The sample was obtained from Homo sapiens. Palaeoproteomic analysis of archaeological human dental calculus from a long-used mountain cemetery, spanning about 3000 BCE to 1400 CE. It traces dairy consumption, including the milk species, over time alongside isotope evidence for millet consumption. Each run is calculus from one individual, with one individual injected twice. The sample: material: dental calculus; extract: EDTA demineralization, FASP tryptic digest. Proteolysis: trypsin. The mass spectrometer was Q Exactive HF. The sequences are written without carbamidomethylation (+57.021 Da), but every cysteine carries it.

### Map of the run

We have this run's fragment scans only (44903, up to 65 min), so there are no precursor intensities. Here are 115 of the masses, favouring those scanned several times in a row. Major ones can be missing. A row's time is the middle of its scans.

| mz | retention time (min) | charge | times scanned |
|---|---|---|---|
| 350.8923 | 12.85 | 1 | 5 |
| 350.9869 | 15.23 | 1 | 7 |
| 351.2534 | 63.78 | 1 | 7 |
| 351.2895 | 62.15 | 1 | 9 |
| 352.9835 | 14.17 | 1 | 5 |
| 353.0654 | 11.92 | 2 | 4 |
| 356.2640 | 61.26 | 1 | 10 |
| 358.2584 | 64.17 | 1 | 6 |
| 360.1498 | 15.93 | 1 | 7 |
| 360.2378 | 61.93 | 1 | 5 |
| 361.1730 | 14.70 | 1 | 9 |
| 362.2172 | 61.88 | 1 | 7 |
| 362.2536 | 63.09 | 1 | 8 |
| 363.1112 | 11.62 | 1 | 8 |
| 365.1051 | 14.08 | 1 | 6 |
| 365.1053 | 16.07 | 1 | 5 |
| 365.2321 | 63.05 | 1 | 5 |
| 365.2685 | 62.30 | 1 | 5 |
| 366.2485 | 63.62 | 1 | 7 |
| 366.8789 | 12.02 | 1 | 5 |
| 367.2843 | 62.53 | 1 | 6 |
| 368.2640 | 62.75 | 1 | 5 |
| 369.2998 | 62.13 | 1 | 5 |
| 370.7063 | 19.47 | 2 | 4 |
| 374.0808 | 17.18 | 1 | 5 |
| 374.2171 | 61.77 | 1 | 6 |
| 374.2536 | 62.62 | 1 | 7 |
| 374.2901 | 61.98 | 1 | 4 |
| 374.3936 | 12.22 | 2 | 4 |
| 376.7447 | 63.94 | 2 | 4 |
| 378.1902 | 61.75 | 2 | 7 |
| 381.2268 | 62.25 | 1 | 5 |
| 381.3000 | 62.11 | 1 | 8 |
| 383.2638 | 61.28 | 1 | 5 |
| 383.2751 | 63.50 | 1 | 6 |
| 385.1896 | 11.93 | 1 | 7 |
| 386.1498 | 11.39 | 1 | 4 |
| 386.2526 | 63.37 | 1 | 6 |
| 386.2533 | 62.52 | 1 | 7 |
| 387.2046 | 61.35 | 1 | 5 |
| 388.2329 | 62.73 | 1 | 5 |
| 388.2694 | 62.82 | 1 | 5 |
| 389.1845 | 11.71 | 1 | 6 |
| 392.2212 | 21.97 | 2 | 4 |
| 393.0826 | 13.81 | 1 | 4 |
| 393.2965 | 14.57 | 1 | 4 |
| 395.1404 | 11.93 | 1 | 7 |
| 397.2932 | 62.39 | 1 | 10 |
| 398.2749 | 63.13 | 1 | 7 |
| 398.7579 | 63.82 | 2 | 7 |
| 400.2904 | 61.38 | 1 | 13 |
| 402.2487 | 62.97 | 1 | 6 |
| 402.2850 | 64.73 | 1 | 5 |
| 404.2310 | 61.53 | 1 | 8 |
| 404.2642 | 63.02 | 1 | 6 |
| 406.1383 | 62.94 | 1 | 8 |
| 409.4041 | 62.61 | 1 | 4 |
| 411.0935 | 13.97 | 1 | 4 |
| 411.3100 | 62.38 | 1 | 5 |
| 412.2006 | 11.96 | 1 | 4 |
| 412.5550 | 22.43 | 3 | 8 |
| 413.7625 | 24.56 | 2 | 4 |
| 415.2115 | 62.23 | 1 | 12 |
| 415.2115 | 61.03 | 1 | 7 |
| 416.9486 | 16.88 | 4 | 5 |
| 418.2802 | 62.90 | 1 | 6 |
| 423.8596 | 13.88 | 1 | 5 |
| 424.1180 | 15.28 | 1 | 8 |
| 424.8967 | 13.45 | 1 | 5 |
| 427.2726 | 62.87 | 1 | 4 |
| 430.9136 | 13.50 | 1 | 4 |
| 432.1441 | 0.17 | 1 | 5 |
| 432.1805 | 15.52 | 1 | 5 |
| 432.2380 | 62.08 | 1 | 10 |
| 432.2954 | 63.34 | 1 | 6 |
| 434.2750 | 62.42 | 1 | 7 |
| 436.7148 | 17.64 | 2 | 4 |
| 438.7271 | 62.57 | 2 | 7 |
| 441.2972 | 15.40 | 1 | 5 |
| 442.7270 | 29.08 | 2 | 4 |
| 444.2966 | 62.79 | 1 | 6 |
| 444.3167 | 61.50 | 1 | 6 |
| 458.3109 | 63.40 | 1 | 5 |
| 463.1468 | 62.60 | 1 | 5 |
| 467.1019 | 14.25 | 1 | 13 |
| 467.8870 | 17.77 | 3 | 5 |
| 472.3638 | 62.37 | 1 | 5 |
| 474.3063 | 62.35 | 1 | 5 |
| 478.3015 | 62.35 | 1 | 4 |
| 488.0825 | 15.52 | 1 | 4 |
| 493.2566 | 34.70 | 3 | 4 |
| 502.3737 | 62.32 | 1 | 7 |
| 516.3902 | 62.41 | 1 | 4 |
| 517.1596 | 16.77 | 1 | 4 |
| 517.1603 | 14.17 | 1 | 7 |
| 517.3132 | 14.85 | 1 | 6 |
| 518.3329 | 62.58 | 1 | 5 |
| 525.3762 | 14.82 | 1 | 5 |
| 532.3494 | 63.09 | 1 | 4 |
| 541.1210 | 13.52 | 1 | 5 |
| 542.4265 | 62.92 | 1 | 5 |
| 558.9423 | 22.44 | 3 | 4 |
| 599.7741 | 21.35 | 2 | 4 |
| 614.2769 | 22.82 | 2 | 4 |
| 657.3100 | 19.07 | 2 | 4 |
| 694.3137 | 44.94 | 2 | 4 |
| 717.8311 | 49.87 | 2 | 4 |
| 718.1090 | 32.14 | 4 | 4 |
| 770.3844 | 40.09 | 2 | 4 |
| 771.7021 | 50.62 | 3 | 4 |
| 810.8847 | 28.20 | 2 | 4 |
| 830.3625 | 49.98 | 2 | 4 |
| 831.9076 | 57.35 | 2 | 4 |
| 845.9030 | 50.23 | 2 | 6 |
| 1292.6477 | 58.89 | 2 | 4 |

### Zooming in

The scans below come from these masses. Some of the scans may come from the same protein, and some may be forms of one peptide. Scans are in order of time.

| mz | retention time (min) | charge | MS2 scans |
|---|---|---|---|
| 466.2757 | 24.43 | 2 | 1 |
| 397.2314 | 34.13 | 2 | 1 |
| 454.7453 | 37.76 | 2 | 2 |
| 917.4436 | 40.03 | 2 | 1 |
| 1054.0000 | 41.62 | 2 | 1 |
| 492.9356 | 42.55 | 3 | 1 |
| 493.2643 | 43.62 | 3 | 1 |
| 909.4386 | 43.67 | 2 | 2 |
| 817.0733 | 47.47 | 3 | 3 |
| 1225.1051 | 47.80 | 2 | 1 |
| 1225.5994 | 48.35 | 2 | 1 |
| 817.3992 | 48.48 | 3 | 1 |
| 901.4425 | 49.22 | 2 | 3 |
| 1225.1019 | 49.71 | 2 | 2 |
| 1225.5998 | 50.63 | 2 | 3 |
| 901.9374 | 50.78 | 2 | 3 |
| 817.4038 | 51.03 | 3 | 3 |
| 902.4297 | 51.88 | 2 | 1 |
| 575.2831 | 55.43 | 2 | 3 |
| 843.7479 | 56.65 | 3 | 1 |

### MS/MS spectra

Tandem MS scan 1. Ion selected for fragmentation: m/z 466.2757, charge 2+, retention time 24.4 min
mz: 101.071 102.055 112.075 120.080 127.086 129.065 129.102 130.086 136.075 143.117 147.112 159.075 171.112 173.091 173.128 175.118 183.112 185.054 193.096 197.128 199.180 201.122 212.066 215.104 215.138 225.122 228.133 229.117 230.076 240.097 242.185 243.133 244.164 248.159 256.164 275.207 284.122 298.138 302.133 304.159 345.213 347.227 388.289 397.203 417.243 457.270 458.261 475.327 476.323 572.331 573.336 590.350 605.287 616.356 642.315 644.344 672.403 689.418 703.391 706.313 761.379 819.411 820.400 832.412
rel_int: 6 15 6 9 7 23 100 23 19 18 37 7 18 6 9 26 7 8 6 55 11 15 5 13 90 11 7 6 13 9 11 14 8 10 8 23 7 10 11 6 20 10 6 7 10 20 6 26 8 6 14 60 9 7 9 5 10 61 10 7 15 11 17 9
Interpretation: EIVN[Deamidated]SLKK (99%)
Labelled peaks: 129.102 = y1-H2O, 215.138 = a2, 689.418 = y6, 590.350 = y5, 147.112 = y1, 475.327 = y4, 130.086 = y1-NH3, 275.207 = y2, 457.270 = prec-H2O(2+), 345.213 = y6(2+), 102.055 = a1, 243.133 = b2, 302.133 = internal VN[Deamidated]S, 225.122 = b2-H2O, 284.122 = internal VN[Deamidated]S-H2O, 388.289 = y3

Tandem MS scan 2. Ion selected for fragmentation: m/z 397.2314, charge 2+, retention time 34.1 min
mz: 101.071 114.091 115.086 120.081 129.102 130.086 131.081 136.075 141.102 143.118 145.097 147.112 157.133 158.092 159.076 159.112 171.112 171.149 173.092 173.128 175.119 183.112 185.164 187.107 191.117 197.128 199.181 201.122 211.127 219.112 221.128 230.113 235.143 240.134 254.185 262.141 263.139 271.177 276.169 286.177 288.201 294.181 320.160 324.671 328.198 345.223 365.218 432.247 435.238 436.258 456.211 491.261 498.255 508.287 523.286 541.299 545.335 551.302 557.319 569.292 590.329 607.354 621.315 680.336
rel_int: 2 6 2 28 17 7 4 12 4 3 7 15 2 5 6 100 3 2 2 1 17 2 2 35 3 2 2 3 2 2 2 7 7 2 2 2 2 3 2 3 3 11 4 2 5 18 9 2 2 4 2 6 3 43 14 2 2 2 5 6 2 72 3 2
Interpretation: SVVYGLR (99%)
Labelled peaks: 159.112 = a2, 607.354 = y5, 508.287 = y4, 187.107 = b2, 345.223 = y3, 175.119 = y1, 136.075 = imm. Y, 235.143 = internal VY-CO, 491.261 = y4-NH3, 158.092 = y1-NH3, 328.198 = y3-NH3, 320.160 = internal VYG, 143.118 = internal GL-CO, 288.201 = y2, 271.177 = y2-NH3, 171.112 = internal GL, 286.177 = b3, 263.139 = internal VY, 590.329 = y5-NH3

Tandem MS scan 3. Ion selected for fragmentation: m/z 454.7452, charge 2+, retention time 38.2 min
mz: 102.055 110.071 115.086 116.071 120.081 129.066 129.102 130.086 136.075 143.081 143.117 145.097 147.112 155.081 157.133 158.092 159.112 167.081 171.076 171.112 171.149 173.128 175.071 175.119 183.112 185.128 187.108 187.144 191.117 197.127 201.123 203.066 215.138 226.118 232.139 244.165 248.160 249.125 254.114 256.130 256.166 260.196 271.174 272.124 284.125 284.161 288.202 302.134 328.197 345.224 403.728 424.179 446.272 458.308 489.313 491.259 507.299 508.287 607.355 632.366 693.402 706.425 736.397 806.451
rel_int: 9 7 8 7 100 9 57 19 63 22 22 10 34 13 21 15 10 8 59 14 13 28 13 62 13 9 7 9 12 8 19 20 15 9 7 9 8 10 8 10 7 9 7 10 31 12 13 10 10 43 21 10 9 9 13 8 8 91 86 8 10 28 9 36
Relative to scan 2, this peptide measures about 115.03 Da heavier. The peaks in common include that scan's y1, y2, y3, y4 and y5. Shifted by that mass: that scan's b2 to 302.134 (b3 here).
Interpretation: DSVVYGLR (99%)
Labelled peaks: 508.287 = y4, 607.355 = y5, 136.075 = imm. Y, 175.119 = y1, 345.224 = y3, 284.125 = b3-H2O, 706.425 = y6, 203.066 = b2, 158.092 = y1-NH3, 288.202 = y2, 175.071 = a2, 302.134 = b3, 328.197 = y3-NH3, 491.259 = y4-NH3, 271.174 = y2-NH3

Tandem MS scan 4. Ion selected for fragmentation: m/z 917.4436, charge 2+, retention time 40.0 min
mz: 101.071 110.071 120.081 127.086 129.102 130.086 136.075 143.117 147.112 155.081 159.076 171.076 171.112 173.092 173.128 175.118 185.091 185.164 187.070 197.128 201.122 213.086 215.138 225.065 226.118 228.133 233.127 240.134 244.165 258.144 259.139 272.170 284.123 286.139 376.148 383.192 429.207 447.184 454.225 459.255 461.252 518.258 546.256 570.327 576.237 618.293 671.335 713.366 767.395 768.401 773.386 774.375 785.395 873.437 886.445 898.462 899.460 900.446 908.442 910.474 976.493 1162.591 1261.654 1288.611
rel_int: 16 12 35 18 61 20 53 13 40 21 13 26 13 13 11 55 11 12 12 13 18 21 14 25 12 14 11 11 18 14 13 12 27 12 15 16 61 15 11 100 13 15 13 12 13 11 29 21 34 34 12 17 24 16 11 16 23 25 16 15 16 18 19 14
Interpretation: YPDAVATW[Dioxidation]LNPDPSQK (40%)
Labelled peaks: 459.255 = y4, 129.102 = y1-H2O, 136.075 = imm. Y, 147.112 = y1, 671.335 = y6, 284.123 = internal PDA, 130.086 = y1-NH3, 101.071 = imm. Q, 898.462 = y8, 383.192 = internal PDAV, 447.184 = b4, 518.258 = a5, 376.148 = b3, 1288.611 = y11, 258.144 = y2-NH3, 546.256 = b5, 286.139 = internal DAV, 454.225 = internal PDAVA, 233.127 = a2

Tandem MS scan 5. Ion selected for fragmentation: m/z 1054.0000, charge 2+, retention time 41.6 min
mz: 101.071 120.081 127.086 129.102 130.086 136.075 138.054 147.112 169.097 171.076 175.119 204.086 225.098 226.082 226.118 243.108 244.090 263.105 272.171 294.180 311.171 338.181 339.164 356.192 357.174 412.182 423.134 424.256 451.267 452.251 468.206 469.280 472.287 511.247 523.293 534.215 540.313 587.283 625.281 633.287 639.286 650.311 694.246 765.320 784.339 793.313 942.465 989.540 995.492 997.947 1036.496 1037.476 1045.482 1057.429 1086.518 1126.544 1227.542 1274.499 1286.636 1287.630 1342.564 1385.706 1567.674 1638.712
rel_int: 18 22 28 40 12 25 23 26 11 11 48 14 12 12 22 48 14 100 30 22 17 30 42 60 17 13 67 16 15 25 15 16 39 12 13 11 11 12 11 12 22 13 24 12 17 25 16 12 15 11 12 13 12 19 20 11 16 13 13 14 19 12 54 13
Interpretation: QNLLAPQN[Deamidated]AVSSEETN[Deamidated]DFK (98%)
Labelled peaks: 356.192 = b3, 1567.674 = y14, 243.108 = b2, 339.164 = b3-NH3, 129.102 = y1-H2O, 338.181 = b3-H2O, 147.112 = y1, 452.251 = b4-NH3, 294.180 = y2, 120.081 = imm. F, 1342.564 = y12, 1057.429 = y9, 101.071 = a1, 784.339 = y14(2+), 1227.542 = y11, 469.280 = b4, 451.267 = b4-H2O, 1638.712 = y15, 412.182 = internal APQN[Deamidated], 1045.482 = prec-NH3(2+), 511.247 = internal PQN[Deamidated]AV, 225.098 = b2-H2O, 130.086 = y1-NH3, 226.082 = b2-NH3, 540.313 = b5, 625.281 = y5

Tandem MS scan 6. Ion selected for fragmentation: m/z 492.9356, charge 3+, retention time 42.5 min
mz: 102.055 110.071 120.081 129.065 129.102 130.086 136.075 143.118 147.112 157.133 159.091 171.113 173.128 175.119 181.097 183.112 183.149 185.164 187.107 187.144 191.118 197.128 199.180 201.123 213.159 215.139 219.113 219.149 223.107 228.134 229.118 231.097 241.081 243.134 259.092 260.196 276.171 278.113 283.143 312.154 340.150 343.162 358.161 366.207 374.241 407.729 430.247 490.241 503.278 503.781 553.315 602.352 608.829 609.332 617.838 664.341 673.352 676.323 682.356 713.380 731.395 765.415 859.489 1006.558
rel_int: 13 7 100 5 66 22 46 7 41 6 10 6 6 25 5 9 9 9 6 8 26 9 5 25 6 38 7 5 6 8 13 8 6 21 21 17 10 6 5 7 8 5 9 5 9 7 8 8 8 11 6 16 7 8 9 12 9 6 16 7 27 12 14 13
Interpretation: IEEVFKEVQ[Deamidated]NLK (85%); IEEVFKEVQN[Deamidated]LK (15%)
The site of the modification is ambiguous.
Labelled peaks under the best match: 120.081 = imm. F, 129.102 = y1-H2O, 147.112 = y1, 215.139 = a2, 731.395 = y6, 201.123 = internal EV-CO, 130.086 = y1-NH3, 259.092 = internal EE, 243.134 = b2, 260.196 = y2, 602.352 = y5, 682.356 = y11(2+), 859.489 = y7, 102.055 = imm. E, 1006.558 = y8, 229.118 = internal EV, 503.781 = y8(2+), 276.171 = internal FK, 358.161 = internal EEV, 673.352 = y11-H2O(2+), 617.838 = y10(2+), 374.241 = y3, 228.134 = internal NL, 430.247 = y7(2+), 503.278 = y4, 340.150 = internal EEV-H2O, 609.332 = y10-NH3(2+), 231.097 = internal EE-CO, 608.829 = y10-H2O(2+), 713.380 = y6-H2O, 241.081 = internal EE-H2O, 553.315 = y9(2+), 343.162 = internal VQ[Deamidated]N

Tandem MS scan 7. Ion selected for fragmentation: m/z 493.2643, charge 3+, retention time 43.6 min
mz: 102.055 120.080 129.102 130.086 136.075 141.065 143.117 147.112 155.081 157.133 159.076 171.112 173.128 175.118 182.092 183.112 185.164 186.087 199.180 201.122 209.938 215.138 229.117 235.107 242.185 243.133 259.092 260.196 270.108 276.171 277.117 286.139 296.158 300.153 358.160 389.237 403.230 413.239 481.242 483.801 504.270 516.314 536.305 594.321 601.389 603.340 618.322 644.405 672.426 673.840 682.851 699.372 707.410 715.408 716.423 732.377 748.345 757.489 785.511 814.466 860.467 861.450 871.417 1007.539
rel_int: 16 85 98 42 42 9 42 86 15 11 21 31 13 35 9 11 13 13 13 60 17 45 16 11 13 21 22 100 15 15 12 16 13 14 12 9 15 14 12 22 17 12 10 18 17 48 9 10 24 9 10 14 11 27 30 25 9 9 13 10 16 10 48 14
Relative to scan 6, this peptide measures about 0.99 Da heavier. The peaks in common include that scan's b2, y1 and y2. Shifted by that mass: scan 6's y4 to 504.270, y5 to 603.340, y6 to 732.377, y7 to 860.467, y8 to 1007.539.
Interpretation: IEEVFKEVQ[Deamidated]N[Deamidated]LK (98%)
Labelled peaks: 260.196 = y2, 129.102 = y1-H2O, 147.112 = y1, 120.080 = imm. F, 603.340 = y5, 215.138 = a2, 130.086 = y1-NH3, 732.377 = y6, 243.133 = b2, 504.270 = y4, 860.467 = y7, 102.055 = imm. E, 1007.539 = y8, 242.185 = y2-H2O, 358.160 = internal EEV, 682.851 = y11(2+), 618.322 = b5, 673.840 = y11-H2O(2+)

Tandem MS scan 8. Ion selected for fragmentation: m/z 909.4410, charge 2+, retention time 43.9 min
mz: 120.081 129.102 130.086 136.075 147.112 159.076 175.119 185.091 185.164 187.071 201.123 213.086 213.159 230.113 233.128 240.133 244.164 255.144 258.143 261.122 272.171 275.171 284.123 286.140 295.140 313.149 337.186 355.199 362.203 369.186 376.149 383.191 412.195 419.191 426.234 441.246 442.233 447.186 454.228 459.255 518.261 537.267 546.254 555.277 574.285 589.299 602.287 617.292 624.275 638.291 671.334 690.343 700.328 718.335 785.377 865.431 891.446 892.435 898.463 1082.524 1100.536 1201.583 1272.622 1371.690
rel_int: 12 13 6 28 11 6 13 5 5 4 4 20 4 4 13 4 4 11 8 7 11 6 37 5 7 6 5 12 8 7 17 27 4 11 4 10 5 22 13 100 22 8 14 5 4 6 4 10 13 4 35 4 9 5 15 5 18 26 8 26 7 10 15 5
Interpretation: YPDAVATW[Oxidation]LNPDPSQK (90%)
Labelled peaks: 459.255 = y4, 284.123 = internal PDA, 671.334 = y6, 136.075 = imm. Y, 383.191 = internal PDAV, 1082.524 = y9-H2O, 518.261 = a5, 447.186 = b4, 213.086 = internal PD, 376.149 = b3, 785.377 = y7, 1272.622 = y11, 546.254 = b5, 129.102 = y1-H2O, 454.228 = internal PDAVA, 233.128 = a2, 419.191 = a4, 147.112 = y1, 1201.583 = y10, 617.292 = b6, 441.246 = y4-H2O, 700.328 = b7-H2O, 258.143 = y2-NH3, 898.463 = y8, 362.203 = y3, 261.122 = b2, 295.140 = internal PSQ-H2O, 1100.536 = y9, 313.149 = internal PSQ, 130.086 = y1-NH3, 589.299 = a6, 159.076 = internal DA-CO, 275.171 = y2, 555.277 = internal PDAVAT, 718.335 = b7, 442.233 = y4-NH3, 1371.690 = y12, 286.140 = internal DAV, 185.091 = internal PS, 690.343 = a7, 187.071 = internal DA, 574.285 = y5

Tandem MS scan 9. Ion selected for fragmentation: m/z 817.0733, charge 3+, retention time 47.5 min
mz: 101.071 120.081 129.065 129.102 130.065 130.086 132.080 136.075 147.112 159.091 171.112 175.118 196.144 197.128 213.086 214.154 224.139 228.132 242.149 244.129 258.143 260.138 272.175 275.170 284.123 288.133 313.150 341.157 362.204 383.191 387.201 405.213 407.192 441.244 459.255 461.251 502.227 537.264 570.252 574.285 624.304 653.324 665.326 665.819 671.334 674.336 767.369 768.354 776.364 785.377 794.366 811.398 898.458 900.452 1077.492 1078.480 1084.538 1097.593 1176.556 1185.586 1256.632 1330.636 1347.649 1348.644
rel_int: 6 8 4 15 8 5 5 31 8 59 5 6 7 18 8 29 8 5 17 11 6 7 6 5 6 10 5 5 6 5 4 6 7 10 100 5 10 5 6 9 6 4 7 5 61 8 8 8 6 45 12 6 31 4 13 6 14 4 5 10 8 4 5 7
Relative to scan 8, this peptide measures about 631.33 Da heavier. Recurring here: scan 8's y1, y2, y3, y4, y5, y6, y7 and y8.
Interpretation: QLYN[Deamidated]KYPDAVATWLNPDPSQK (90%)
Labelled peaks: 459.255 = y4, 671.334 = y6, 159.091 = imm. W, 785.377 = y7, 898.458 = y8, 136.075 = imm. Y, 214.154 = a2, 242.149 = b2, 129.102 = y1-H2O, 1084.538 = y9, 1077.492 = b9-NH3, 794.366 = b6-NH3, 244.129 = internal N[Deamidated]K, 288.133 = internal TW, 502.227 = b4-H2O, 441.244 = y4-H2O, 1185.586 = y10, 574.285 = y5, 213.086 = internal PD, 147.112 = y1, 224.139 = b2-H2O, 1256.632 = y11, 674.336 = b12-H2O(2+), 768.354 = y7-NH3, 767.369 = y7-H2O, 407.192 = internal YN[Deamidated]K, 1348.644 = b12-NH3, 260.138 = internal TW-CO, 811.398 = b6, 284.123 = internal PDA, 405.213 = b3, 258.143 = y2-NH3, 101.071 = a1, 570.252 = internal YN[Deamidated]KY, 362.204 = y3, 776.364 = b13(2+), 624.304 = b11-NH3(2+), 171.112 = internal AV, 1347.649 = b12-H2O, 228.132 = internal LN, 1176.556 = b10-NH3, 383.191 = internal PDAV, 130.086 = y1-NH3, 313.150 = internal PSQ, 275.170 = y2, 387.201 = b3-H2O, 653.324 = y6-H2O

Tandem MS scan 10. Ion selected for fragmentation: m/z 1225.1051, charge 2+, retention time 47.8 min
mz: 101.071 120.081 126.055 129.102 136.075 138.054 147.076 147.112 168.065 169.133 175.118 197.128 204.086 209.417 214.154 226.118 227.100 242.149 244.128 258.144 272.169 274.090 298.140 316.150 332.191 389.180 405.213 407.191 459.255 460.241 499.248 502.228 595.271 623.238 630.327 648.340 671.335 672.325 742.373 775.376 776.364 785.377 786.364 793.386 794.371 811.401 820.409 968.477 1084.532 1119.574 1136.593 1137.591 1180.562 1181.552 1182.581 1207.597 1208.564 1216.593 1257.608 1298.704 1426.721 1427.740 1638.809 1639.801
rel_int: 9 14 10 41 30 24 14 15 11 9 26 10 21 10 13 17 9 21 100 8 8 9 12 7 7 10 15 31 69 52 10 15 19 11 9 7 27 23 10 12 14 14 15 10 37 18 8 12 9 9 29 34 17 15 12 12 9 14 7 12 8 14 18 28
Same neutral mass as scan 9, at another charge and at about the same time. The peaks in common include that scan's b2, b3, b6, y1, y4, y6, y7 and y9.
Interpretation: QLYN[Deamidated]KYPDAVATWLNPDPSQK (98%)
Labelled peaks: 459.255 = y4, 129.102 = y1-H2O, 794.371 = b6-NH3, 407.191 = internal YN[Deamidated]K, 136.075 = imm. Y, 1639.801 = y15+i, 671.335 = y6, 242.149 = b2, 811.401 = b6, 1638.809 = y15, 502.228 = b4-H2O, 147.112 = y1, 405.213 = b3, 785.377 = y7, 1216.593 = prec-NH3(2+), 214.154 = a2, 793.386 = b6-H2O, 101.071 = a1, 1084.532 = y9, 630.327 = b5-H2O, 1426.721 = y13, 258.144 = y2-NH3, 648.340 = b5

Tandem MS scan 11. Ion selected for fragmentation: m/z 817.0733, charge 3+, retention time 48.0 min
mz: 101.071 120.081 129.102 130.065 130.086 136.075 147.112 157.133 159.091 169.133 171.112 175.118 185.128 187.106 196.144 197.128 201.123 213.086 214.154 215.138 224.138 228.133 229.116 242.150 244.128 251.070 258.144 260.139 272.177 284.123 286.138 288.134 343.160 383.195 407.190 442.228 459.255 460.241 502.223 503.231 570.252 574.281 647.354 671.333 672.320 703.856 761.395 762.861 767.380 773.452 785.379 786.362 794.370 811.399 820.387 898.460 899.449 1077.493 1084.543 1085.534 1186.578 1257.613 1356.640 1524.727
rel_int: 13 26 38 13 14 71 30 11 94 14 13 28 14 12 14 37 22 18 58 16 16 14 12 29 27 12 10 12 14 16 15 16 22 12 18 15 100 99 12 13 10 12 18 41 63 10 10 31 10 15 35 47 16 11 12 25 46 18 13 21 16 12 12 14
The same precursor as scan 9. A modification may sit on another residue here, which would move the fragments between the two sites. Shared peaks include that scan's b2, y1, y4, y5 and y6.
Interpretation: QLYNKYPDAVATWLN[Deamidated]PDPSQK (65%); QLYNKYPDAVATWLNPDPSQ[Deamidated]K (25%); QLYN[Deamidated]KYPDAVATWLNPDPSQK (5%)
The site of the modification is ambiguous.
Labelled peaks under the best match: 459.255 = y4, 159.091 = imm. W, 136.075 = imm. Y, 214.154 = a2, 786.362 = y7, 899.449 = y8, 671.333 = y6, 129.102 = y1-H2O, 762.861 = y14-H2O(2+), 147.112 = y1, 242.150 = b2, 201.123 = internal LN[Deamidated]-CO, 1085.534 = y9, 213.086 = internal PD, 647.354 = b5, 288.134 = internal TW, 224.138 = b2-H2O, 284.123 = internal PDA, 1186.578 = y10, 286.138 = internal DAV, 442.228 = y4-NH3, 130.086 = y1-NH3, 1524.727 = y14-H2O, 101.071 = a1, 171.112 = internal AV, 503.231 = b8-NH3(2+), 820.387 = y15(2+), 260.139 = internal TW-CO, 574.281 = y5, 383.195 = internal PDAV, 502.223 = b4-NH3, 229.116 = internal LN[Deamidated], 1257.613 = y11, 811.399 = prec-NH3(3+), 767.380 = b13-NH3(2+), 258.144 = y2-NH3

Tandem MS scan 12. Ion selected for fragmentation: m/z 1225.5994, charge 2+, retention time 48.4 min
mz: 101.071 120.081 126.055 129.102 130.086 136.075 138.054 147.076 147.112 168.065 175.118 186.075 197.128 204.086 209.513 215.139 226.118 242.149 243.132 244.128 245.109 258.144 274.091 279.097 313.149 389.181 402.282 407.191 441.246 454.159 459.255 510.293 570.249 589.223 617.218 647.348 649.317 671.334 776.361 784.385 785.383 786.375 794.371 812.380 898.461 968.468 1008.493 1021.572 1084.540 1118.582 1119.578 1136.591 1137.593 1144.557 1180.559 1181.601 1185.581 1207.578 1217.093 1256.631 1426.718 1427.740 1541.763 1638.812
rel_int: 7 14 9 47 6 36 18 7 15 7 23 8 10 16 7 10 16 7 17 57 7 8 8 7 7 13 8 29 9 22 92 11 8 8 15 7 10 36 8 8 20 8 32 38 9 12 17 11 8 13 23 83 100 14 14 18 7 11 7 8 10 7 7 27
Against scan 9, this peptide measures about 0.99 Da heavier. The peaks in common include scan 9's y1, y4, y6, y7, y8, y9, y10 and y11. Moved by the same mass: scan 9's b2 to 243.132, b6 to 812.380.
Interpretation: Q[Deamidated]LYN[Deamidated]KYPDAVATWLNPDPSQK (90%)
Labelled peaks: 459.255 = y4, 129.102 = y1-H2O, 812.380 = b6, 671.334 = y6, 136.075 = imm. Y, 794.371 = b6-H2O, 407.191 = internal YN[Deamidated]K, 1638.812 = y15, 785.383 = y7, 243.132 = b2, 147.112 = y1, 215.139 = a2, 1426.718 = y13, 649.317 = b5, 898.461 = y8, 441.246 = y4-H2O, 1084.540 = y9, 1256.631 = y11, 784.385 = a6, 258.144 = y2-NH3, 101.071 = imm. Q, 313.149 = internal PSQ, 242.149 = internal AVA, 1541.763 = y14, 1217.093 = prec-NH3(2+), 1185.581 = y10, 130.086 = y1-NH3

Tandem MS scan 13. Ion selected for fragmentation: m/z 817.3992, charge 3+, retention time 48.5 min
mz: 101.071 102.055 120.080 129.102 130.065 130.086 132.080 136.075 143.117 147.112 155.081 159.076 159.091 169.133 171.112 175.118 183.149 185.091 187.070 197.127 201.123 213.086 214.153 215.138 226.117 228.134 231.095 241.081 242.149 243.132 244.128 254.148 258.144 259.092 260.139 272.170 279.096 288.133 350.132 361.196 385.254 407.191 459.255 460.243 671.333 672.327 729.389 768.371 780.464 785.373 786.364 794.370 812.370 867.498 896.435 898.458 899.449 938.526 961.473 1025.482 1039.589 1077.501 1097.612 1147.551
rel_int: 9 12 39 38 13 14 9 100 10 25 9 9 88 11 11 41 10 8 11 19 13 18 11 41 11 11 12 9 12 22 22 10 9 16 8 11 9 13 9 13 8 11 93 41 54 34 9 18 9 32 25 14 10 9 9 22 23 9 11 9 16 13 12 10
The same neutral mass as scan 12, at another charge and at about the same time. Recurring here: that scan's b2, y1, y4, y6, y7 and y8.
Interpretation: Q[Deamidated]LYN[Deamidated]KYPDAVATWLNPDPSQK (75%); QLYN[Deamidated]KYPDAVATWLN[Deamidated]PDPSQK (10%)
The site of the modification is ambiguous.
Labelled peaks under the best match: 136.075 = imm. Y, 459.255 = y4, 159.091 = imm. W, 671.333 = y6, 215.138 = a2, 129.102 = y1-H2O, 785.373 = y7, 147.112 = y1, 244.128 = internal N[Deamidated]K, 898.458 = y8, 243.132 = b2, 213.086 = internal PD, 130.086 = y1-NH3, 794.370 = b6-H2O, 288.133 = internal TW, 102.055 = a1, 242.149 = internal AVA, 187.070 = internal DA, 407.191 = internal YN[Deamidated]K, 228.134 = internal LN, 171.112 = internal AV, 143.117 = internal AV-CO, 101.071 = imm. Q, 279.096 = internal YN[Deamidated], 159.076 = internal DA-CO, 258.144 = y2-NH3, 260.139 = internal TW-CO, 185.091 = internal PS

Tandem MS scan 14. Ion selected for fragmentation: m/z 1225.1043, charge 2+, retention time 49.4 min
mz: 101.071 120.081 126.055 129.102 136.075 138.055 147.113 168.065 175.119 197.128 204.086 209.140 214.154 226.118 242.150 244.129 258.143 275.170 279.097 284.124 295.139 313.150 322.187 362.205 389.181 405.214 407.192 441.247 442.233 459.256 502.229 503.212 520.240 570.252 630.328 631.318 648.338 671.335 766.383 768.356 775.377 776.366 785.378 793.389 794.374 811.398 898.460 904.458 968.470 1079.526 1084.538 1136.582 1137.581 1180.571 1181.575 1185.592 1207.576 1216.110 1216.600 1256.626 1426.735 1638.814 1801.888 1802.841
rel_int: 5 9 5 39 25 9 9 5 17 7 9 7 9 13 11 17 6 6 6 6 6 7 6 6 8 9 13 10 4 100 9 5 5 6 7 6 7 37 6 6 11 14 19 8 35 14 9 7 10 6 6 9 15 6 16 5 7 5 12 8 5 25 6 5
Same precursor as scan 10, but 2 min later. Shared peaks include that scan's b6, y1, y4, y6, y7, y9, y13 and y15.
Interpretation: QLYN[Deamidated]KYPDAVATWLNPDPSQK (98%)
Labelled peaks: 459.256 = y4, 129.102 = y1-H2O, 671.335 = y6, 794.374 = b6-NH3, 136.075 = imm. Y, 1638.814 = y15, 785.378 = y7, 244.129 = internal N[Deamidated]K, 811.398 = b6, 407.192 = internal YN[Deamidated]K, 1216.600 = prec-NH3(2+), 242.150 = b2, 441.247 = y4-H2O, 502.229 = b4-H2O, 147.113 = y1, 405.214 = b3, 898.460 = y8, 214.154 = a2, 793.389 = b6-H2O, 1256.626 = y11, 630.328 = b5-H2O, 313.150 = internal PSQ, 648.338 = b5, 279.097 = internal YN[Deamidated], 295.139 = internal PSQ-H2O, 362.205 = y3, 1084.538 = y9, 258.143 = y2-NH3, 1801.888 = y16, 768.356 = y7-NH3, 284.124 = internal PDA, 570.252 = internal YN[Deamidated]KY, 275.170 = y2, 1185.592 = y10, 520.240 = b4, 1426.735 = y13, 503.212 = b4-NH3, 101.071 = a1, 1216.110 = prec-H2O(2+), 442.233 = y4-NH3

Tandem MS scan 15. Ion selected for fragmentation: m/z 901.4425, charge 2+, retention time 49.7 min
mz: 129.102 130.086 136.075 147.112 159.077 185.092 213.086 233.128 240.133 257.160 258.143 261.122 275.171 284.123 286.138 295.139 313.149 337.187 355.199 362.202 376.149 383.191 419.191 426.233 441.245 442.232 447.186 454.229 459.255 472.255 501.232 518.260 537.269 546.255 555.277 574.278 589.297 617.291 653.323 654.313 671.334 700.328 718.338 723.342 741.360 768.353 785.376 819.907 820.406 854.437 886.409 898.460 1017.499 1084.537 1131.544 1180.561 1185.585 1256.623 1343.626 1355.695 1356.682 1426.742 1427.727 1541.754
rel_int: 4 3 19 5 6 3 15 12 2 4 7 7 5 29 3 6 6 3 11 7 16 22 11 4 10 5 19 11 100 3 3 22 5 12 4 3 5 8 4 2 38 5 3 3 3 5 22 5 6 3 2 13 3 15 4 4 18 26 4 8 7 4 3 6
Relative to scan 8, this peptide measures about 16.00 Da lighter. Shared peaks include that scan's y1, y2, y3, y4, y5, y6, y7 and y8. Shifted by that mass: that scan's y9 to 1084.537, y10 to 1185.585, y11 to 1256.623, y12 to 1355.695.
Interpretation: YPDAVATWLNPDPSQK (99%)
Labelled peaks: 459.255 = y4, 671.334 = y6, 284.123 = internal PDA, 1256.623 = y11, 383.191 = internal PDAV, 518.260 = a5, 785.376 = y7, 447.186 = b4, 136.075 = imm. Y, 1185.585 = y10, 376.149 = b3, 213.086 = internal PD, 1084.537 = y9, 898.460 = y8, 233.128 = a2, 546.255 = b5, 454.229 = internal PDAVA, 419.191 = a4, 441.245 = y4-H2O, 1355.695 = y12, 617.291 = b6, 362.202 = y3, 261.122 = b2, 258.143 = y2-NH3, 1541.754 = y14, 313.149 = internal PSQ, 820.406 = y15(2+)+i, 295.139 = internal PSQ-H2O, 275.171 = y2, 819.907 = y15(2+), 700.328 = b7-H2O, 589.297 = a6, 442.232 = y4-NH3, 768.353 = y7-NH3, 147.112 = y1, 1131.544 = b10, 129.102 = y1-H2O, 1343.626 = b12, 555.277 = internal PDAVAT, 257.160 = y2-H2O, 653.323 = y6-H2O, 718.338 = b7, 574.278 = y5, 286.138 = internal DAV, 185.092 = internal PS, 472.255 = internal ATWL, 130.086 = y1-NH3, 1017.499 = b9, 654.313 = y6-NH3, 886.409 = b8-H2O

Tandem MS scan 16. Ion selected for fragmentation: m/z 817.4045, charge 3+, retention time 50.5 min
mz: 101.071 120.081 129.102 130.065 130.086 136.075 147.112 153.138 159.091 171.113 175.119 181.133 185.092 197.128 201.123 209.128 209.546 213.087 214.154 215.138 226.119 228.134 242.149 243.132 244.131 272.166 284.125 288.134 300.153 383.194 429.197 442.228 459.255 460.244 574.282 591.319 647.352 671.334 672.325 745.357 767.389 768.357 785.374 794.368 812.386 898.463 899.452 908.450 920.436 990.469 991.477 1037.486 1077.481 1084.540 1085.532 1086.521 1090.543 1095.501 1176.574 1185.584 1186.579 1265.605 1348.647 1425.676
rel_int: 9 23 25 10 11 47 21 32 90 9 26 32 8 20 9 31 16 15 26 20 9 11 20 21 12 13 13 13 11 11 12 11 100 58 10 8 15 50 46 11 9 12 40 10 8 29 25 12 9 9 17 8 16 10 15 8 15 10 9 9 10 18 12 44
Same neutral mass as scan 12, in a different charge state, but 2 min later. The peaks in common include scan 12's b6, y1, y4, y6, y7, y8, y9 and y10.
Interpretation: Q[Deamidated]LYN[Deamidated]KYPDAVATWLNPDPSQK (95%)
Labelled peaks: 459.255 = y4, 159.091 = imm. W, 671.334 = y6, 136.075 = imm. Y, 785.374 = y7, 898.463 = y8, 129.102 = y1-H2O, 243.132 = b2, 147.112 = y1, 242.149 = internal AVA, 215.138 = a2, 1265.605 = b11, 1077.481 = b9-H2O, 213.087 = internal PD, 288.134 = internal TW, 284.125 = internal PDA, 244.131 = internal N[Deamidated]K, 1348.647 = b12-H2O, 768.357 = y7-NH3, 442.228 = y4-NH3, 130.086 = y1-NH3, 383.194 = internal PDAV, 228.134 = internal LN, 1084.540 = y9, 574.282 = y5, 794.368 = b6-H2O, 1186.579 = y10+i, 1095.501 = b9, 1185.584 = y10, 171.113 = internal AV, 101.071 = imm. Q, 185.092 = internal PS, 812.386 = b6

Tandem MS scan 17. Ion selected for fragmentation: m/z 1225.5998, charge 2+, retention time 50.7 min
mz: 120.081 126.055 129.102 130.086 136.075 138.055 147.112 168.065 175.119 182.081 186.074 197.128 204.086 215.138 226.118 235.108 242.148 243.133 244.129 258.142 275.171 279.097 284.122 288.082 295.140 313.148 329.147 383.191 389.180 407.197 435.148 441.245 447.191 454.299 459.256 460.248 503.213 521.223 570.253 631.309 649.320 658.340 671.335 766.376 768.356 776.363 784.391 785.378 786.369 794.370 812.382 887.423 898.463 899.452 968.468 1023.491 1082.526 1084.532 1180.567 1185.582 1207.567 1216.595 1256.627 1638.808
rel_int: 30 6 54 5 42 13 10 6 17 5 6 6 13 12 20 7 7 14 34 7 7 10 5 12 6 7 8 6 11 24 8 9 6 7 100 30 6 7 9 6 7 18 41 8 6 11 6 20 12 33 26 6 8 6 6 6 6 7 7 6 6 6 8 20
The same precursor as scan 12, but 2 min later. The peaks in common include that scan's y4, y6, y7, y8, y9, y10, y11 and y15.
Interpretation: Q[Deamidated]LYN[Deamidated]KYPDAVATWLNPDPSQK (98%)
Labelled peaks: 459.256 = y4, 129.102 = y1-H2O, 136.075 = imm. Y, 671.335 = y6, 244.129 = internal N[Deamidated]K, 794.370 = b6-H2O, 812.382 = b6, 785.378 = y7, 1638.808 = y15, 243.133 = b2, 215.138 = a2, 147.112 = y1, 279.097 = internal YN[Deamidated], 570.253 = internal YN[Deamidated]KY, 441.245 = y4-H2O, 1256.627 = y11, 898.463 = y8, 1084.532 = y9, 313.148 = internal PSQ, 521.223 = b4, 275.171 = y2, 649.320 = b5, 258.142 = y2-NH3, 242.148 = internal AVA, 383.191 = internal PDAV, 631.309 = b5-H2O, 784.391 = a6, 768.356 = y7-NH3, 295.140 = internal PSQ-H2O, 1216.595 = prec-H2O(2+), 503.213 = b4-H2O, 1185.582 = y10, 130.086 = y1-NH3, 284.122 = internal PDA

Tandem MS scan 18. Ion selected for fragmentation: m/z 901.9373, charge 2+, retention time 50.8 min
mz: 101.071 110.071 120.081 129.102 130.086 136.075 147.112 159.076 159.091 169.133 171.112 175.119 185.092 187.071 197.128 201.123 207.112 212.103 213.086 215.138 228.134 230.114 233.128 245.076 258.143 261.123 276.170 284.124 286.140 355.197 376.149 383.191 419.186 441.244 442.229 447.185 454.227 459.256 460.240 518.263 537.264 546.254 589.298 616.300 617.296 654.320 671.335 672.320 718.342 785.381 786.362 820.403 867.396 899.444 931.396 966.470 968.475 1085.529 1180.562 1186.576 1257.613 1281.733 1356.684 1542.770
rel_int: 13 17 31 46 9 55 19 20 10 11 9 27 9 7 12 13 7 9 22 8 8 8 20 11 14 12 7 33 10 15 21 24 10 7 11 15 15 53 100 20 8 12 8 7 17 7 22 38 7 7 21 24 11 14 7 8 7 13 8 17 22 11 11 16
Against scan 15, this peptide measures about 0.99 Da heavier. The peaks in common include that scan's b2, b3, b4, b5, b6, b7 and y1. Shifted by that mass: that scan's y4 to 460.240, y6 to 672.320, y7 to 786.362, y8 to 899.444, y9 to 1085.529.
Interpretation: YPDAVATWLNPDPSQ[Deamidated]K (50%); YPDAVATWLN[Deamidated]PDPSQK (35%)
The site of the modification is ambiguous.
Labelled peaks under the best match: 460.240 = y4, 136.075 = imm. Y, 129.102 = y1-H2O, 672.320 = y6, 284.124 = internal PDA, 820.403 = y15(2+), 383.191 = internal PDAV, 213.086 = internal PD, 1257.613 = y11, 376.149 = b3, 786.362 = y7, 233.128 = a2, 518.263 = a5, 159.076 = internal DA-CO, 147.112 = y1, 617.296 = b6, 1186.576 = y10, 454.227 = internal PDAVA, 447.185 = b4, 899.444 = y8, 258.143 = y2-H2O, 1085.529 = y9, 261.123 = b2, 546.254 = b5, 442.229 = y4-H2O, 1356.684 = y12, 159.091 = imm. W, 286.140 = internal DAV, 130.086 = y1-NH3, 171.112 = internal AV, 185.092 = internal PS, 212.103 = internal NP, 228.134 = internal LN, 589.298 = a6, 654.320 = y6-H2O, 718.342 = b7, 187.071 = internal DA

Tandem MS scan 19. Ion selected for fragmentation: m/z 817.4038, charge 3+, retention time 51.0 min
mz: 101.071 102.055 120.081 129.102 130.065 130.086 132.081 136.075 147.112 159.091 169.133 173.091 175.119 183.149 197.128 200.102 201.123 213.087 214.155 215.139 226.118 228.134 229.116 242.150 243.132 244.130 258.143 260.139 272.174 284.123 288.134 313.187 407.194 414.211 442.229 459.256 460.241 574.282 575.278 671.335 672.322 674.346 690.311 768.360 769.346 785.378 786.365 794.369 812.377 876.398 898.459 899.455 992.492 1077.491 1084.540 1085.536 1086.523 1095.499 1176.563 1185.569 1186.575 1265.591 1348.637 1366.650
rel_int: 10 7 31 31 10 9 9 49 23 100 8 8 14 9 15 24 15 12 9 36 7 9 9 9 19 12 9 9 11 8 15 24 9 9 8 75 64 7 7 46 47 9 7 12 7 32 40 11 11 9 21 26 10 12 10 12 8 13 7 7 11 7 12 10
The same precursor as scan 16. Shared peaks include scan 16's b11, y1, y4, y5, y6, y7, y8 and y9.
Interpretation: Q[Deamidated]LYN[Deamidated]KYPDAVATWLNPDPSQK (98%)
Labelled peaks: 159.091 = imm. W, 459.256 = y4, 136.075 = imm. Y, 671.335 = y6, 215.139 = a2, 785.378 = y7, 129.102 = y1-H2O, 147.112 = y1, 898.459 = y8, 243.132 = b2, 288.134 = internal TW, 1095.499 = b9, 244.130 = internal N[Deamidated]K, 1077.491 = b9-H2O, 213.087 = internal PD, 1085.536 = y9+i, 1348.637 = b12-H2O, 812.377 = b6, 794.369 = b6-H2O, 1366.650 = b12, 1084.540 = y9, 101.071 = imm. Q, 407.194 = internal YN[Deamidated]K, 260.139 = internal TW-CO, 414.211 = internal WLN, 242.150 = internal AVA, 130.086 = y1-NH3, 258.143 = y2-NH3, 228.134 = internal LN, 442.229 = y4-NH3, 173.091 = y3-NH3(2+), 284.123 = internal PDA, 1176.563 = b10-H2O, 574.282 = y5, 102.055 = a1, 1265.591 = b11

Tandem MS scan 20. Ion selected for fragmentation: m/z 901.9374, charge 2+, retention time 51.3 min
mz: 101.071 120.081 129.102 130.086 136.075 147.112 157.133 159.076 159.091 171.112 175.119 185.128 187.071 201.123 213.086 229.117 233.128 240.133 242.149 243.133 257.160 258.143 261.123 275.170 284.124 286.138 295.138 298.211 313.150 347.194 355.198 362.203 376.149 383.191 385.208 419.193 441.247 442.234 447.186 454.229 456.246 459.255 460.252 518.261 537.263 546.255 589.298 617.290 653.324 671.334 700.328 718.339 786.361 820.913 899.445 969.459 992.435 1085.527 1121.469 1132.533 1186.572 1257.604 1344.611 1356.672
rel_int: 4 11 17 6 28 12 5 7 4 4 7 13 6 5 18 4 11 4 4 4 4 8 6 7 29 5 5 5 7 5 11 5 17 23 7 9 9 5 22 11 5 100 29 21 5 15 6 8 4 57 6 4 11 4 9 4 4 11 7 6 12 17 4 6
Compared with scan 15, the neutral mass is about 0.99 Da heavier. Recurring here: scan 15's b5, b6, b7, y1, y2, y3, y4 and y6. Shifted by that mass: scan 15's b10 to 1132.533, b12 to 1344.611, y7 to 786.361, y8 to 899.445, y9 to 1085.527.
Interpretation: YPDAVATWLN[Deamidated]PDPSQK (98%)
Labelled peaks: 459.255 = y4, 671.334 = y6, 284.124 = internal PDA, 136.075 = imm. Y, 383.191 = internal PDAV, 447.186 = b4, 518.261 = a5, 213.086 = internal PD, 129.102 = y1-H2O, 1257.604 = y11, 376.149 = b3, 546.255 = b5, 147.112 = y1, 1186.572 = y10, 233.128 = a2, 454.229 = internal PDAVA, 786.361 = y7, 1085.527 = y9, 419.193 = a4, 441.247 = y4-H2O, 899.445 = y8, 258.143 = y2-NH3, 617.290 = b6, 159.076 = internal DA-CO, 275.170 = y2, 313.150 = internal PSQ, 589.298 = a6, 261.123 = b2, 1132.533 = b10, 700.328 = b7-H2O, 130.086 = y1-NH3, 1356.672 = y12, 187.071 = internal DA, 201.123 = internal LN[Deamidated]-CO, 362.203 = y3, 295.138 = internal PSQ-H2O, 286.138 = internal DAV, 101.071 = imm. Q, 653.324 = y6-H2O, 242.149 = internal AVA, 171.112 = internal AV, 718.339 = b7, 159.091 = imm. W, 229.117 = internal LN[Deamidated], 257.160 = y2-H2O, 1344.611 = b12

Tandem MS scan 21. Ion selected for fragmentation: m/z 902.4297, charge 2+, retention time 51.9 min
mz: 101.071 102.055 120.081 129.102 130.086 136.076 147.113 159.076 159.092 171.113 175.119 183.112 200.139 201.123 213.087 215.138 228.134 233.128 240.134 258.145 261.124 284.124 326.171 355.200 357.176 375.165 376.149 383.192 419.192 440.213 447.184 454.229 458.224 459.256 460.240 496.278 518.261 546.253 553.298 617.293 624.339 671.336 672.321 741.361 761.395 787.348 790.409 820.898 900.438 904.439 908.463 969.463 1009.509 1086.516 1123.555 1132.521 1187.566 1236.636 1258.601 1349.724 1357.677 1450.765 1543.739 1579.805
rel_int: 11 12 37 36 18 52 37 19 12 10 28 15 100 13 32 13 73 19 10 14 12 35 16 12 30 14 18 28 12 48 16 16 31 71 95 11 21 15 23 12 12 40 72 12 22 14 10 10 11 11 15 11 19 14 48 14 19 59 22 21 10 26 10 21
Against scan 20, the neutral mass is about 0.98 Da heavier. The peaks in common include scan 20's b2, b3, b4, b5, b6, b10 and y1. Shifted by that mass: scan 20's y4 to 460.240, y6 to 672.321, y7 to 787.348, y8 to 900.438, y9 to 1086.516.
Interpretation: YPDAVATWLN[Deamidated]PDPSQ[Deamidated]K (99%)
Labelled peaks: 460.240 = y4, 672.321 = y6, 136.076 = imm. Y, 147.113 = y1, 129.102 = y1-H2O, 284.124 = internal PDA, 357.176 = internal DAVA, 383.192 = internal PDAV, 1258.601 = y11, 518.261 = a5, 1187.566 = y10, 233.128 = a2, 130.086 = y1-NH3, 376.149 = b3, 447.184 = b4, 326.171 = internal LN[Deamidated]P, 454.229 = internal PDAVA, 546.253 = b5, 258.145 = y2-H2O, 1086.516 = y9, 787.348 = y7, 1132.521 = b10, 159.092 = imm. W, 261.124 = b2, 419.192 = a4, 617.293 = b6, 900.438 = y8, 820.898 = y15(2+), 1543.739 = y14, 1357.677 = y12

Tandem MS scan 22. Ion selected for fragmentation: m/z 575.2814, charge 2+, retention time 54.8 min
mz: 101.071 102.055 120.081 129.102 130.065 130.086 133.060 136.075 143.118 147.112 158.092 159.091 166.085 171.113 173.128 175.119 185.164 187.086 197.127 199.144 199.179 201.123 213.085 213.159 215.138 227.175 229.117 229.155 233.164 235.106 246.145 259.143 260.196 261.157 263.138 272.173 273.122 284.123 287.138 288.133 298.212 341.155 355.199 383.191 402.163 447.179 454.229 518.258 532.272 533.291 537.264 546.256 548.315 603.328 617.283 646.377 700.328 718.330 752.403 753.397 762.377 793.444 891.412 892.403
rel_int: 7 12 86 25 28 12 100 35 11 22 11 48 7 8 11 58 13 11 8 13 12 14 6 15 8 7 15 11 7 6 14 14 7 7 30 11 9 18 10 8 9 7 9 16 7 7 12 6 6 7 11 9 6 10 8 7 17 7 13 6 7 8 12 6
Against scan 15, this peptide measures about 652.32 Da lighter. Shared peaks include that scan's b4, b5, b6 and b7. Moved by the same mass: scan 15's y8 to 246.145 (y2 here).
Interpretation: YPDAVATWLN (99%)
Labelled peaks: 133.060 = y1, 159.091 = imm. W, 136.075 = imm. Y, 284.123 = internal PDA, 700.328 = b7-H2O, 383.191 = internal PDAV, 229.117 = y2-NH3, 246.145 = y2, 454.229 = internal PDAVA, 546.256 = b5, 617.283 = b6, 447.179 = b4, 718.330 = b7, 518.258 = a5

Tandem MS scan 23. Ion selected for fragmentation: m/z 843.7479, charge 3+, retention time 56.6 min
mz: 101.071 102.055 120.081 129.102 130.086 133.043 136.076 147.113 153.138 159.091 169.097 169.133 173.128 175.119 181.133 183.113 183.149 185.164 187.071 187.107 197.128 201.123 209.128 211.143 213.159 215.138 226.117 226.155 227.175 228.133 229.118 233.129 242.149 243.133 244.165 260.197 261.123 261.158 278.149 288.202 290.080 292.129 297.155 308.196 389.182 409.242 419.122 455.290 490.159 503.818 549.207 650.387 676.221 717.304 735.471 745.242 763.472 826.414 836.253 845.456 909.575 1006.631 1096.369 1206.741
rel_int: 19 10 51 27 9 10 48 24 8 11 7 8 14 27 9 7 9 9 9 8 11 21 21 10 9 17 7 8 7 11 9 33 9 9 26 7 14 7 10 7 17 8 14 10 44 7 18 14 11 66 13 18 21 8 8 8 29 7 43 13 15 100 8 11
Interpretation: CEEAGECPYQVSLPPLTIQLPK (99%)
Labelled peaks: 1006.631 = y9, 503.818 = y9(2+), 136.076 = imm. Y, 389.182 = internal PYQ, 836.253 = b7, 233.129 = internal PY-CO, 129.102 = y1-H2O, 244.165 = y2, 147.113 = y1, 201.123 = internal SL, 676.221 = b6, 101.071 = imm. Q, 419.122 = b3, 650.387 = internal PPLTIQ, 215.138 = internal LT, 290.080 = b2, 909.575 = y8, 455.290 = y8(2+), 261.123 = internal PY, 173.128 = internal SL-CO, 228.133 = internal QV, 1206.741 = y11, 197.128 = internal LT-H2O, 490.159 = b4, 133.043 = a1, 211.143 = internal LP, 308.196 = internal LPP, 102.055 = imm. E, 183.149 = internal LP-CO, 130.086 = y1-NH3, 187.071 = internal GE, 242.149 = internal IQ, 1096.369 = b9, 187.107 = internal VS, 292.129 = internal YQ, 226.155 = y2-H2O, 183.113 = internal SL-H2O, 169.097 = internal VS-H2O, 409.242 = internal PPLT

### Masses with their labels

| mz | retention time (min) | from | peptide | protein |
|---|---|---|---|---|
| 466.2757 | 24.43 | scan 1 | EIVN[Deamidated]SLKK | FGL2 |
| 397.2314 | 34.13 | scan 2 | SVVYGLR | SPP1 |
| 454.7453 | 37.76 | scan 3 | DSVVYGLR | SPP1 |
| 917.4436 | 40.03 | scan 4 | YPDAVATW[Dioxidation]LNPDPSQK (only a guess) | SPP1, if the peptide is right |
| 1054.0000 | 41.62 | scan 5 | QNLLAPQN[Deamidated]AVSSEETN[Deamidated]DFK | SPP1 |
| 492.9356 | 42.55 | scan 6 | IEEVFKEVQ[Deamidated]NLK (site uncertain) | FGL2 |
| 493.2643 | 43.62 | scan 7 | IEEVFKEVQ[Deamidated]N[Deamidated]LK | FGL2 |
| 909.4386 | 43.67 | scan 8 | YPDAVATW[Oxidation]LNPDPSQK | SPP1 |
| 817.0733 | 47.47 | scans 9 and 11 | QLYN[Deamidated]KYPDAVATWLNPDPSQK | SPP1 |
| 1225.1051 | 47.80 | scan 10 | QLYN[Deamidated]KYPDAVATWLNPDPSQK | SPP1 |
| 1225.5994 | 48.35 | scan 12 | Q[Deamidated]LYN[Deamidated]KYPDAVATWLNPDPSQK | SPP1 |
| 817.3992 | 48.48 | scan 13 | Q[Deamidated]LYN[Deamidated]KYPDAVATWLNPDPSQK (site uncertain) | SPP1 |
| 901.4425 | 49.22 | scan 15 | YPDAVATWLNPDPSQK | SPP1 |
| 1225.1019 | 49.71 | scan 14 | QLYN[Deamidated]KYPDAVATWLNPDPSQK | SPP1 |
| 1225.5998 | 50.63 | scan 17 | Q[Deamidated]LYN[Deamidated]KYPDAVATWLNPDPSQK | SPP1 |
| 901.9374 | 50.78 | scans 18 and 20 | YPDAVATWLN[Deamidated]PDPSQK | SPP1 |
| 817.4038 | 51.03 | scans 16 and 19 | Q[Deamidated]LYN[Deamidated]KYPDAVATWLNPDPSQK | SPP1 |
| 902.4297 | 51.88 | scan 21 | YPDAVATWLN[Deamidated]PDPSQ[Deamidated]K | SPP1 |
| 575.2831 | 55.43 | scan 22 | YPDAVATWLN | SPP1 |
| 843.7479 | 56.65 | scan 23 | CEEAGECPYQVSLPPLTIQLPK | FGL2 |

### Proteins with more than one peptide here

- Scans 1, 6, 7 and 23: 3 peptides of Fibroleukin (FGL2, Q14314). These scans cover residues 49-70 and 75-94 of its 439 residues.
- Scans 2, 3, 5, 8, 9, 10, 11, 12, 13, 14, 15, 16, 17, 18, 19, 20, 21 and 22: 6 peptides of Osteopontin (SPP1, P10451). These scans cover residues 31-70 and 161-168 of its 314 residues. Scan 4 may belong here too.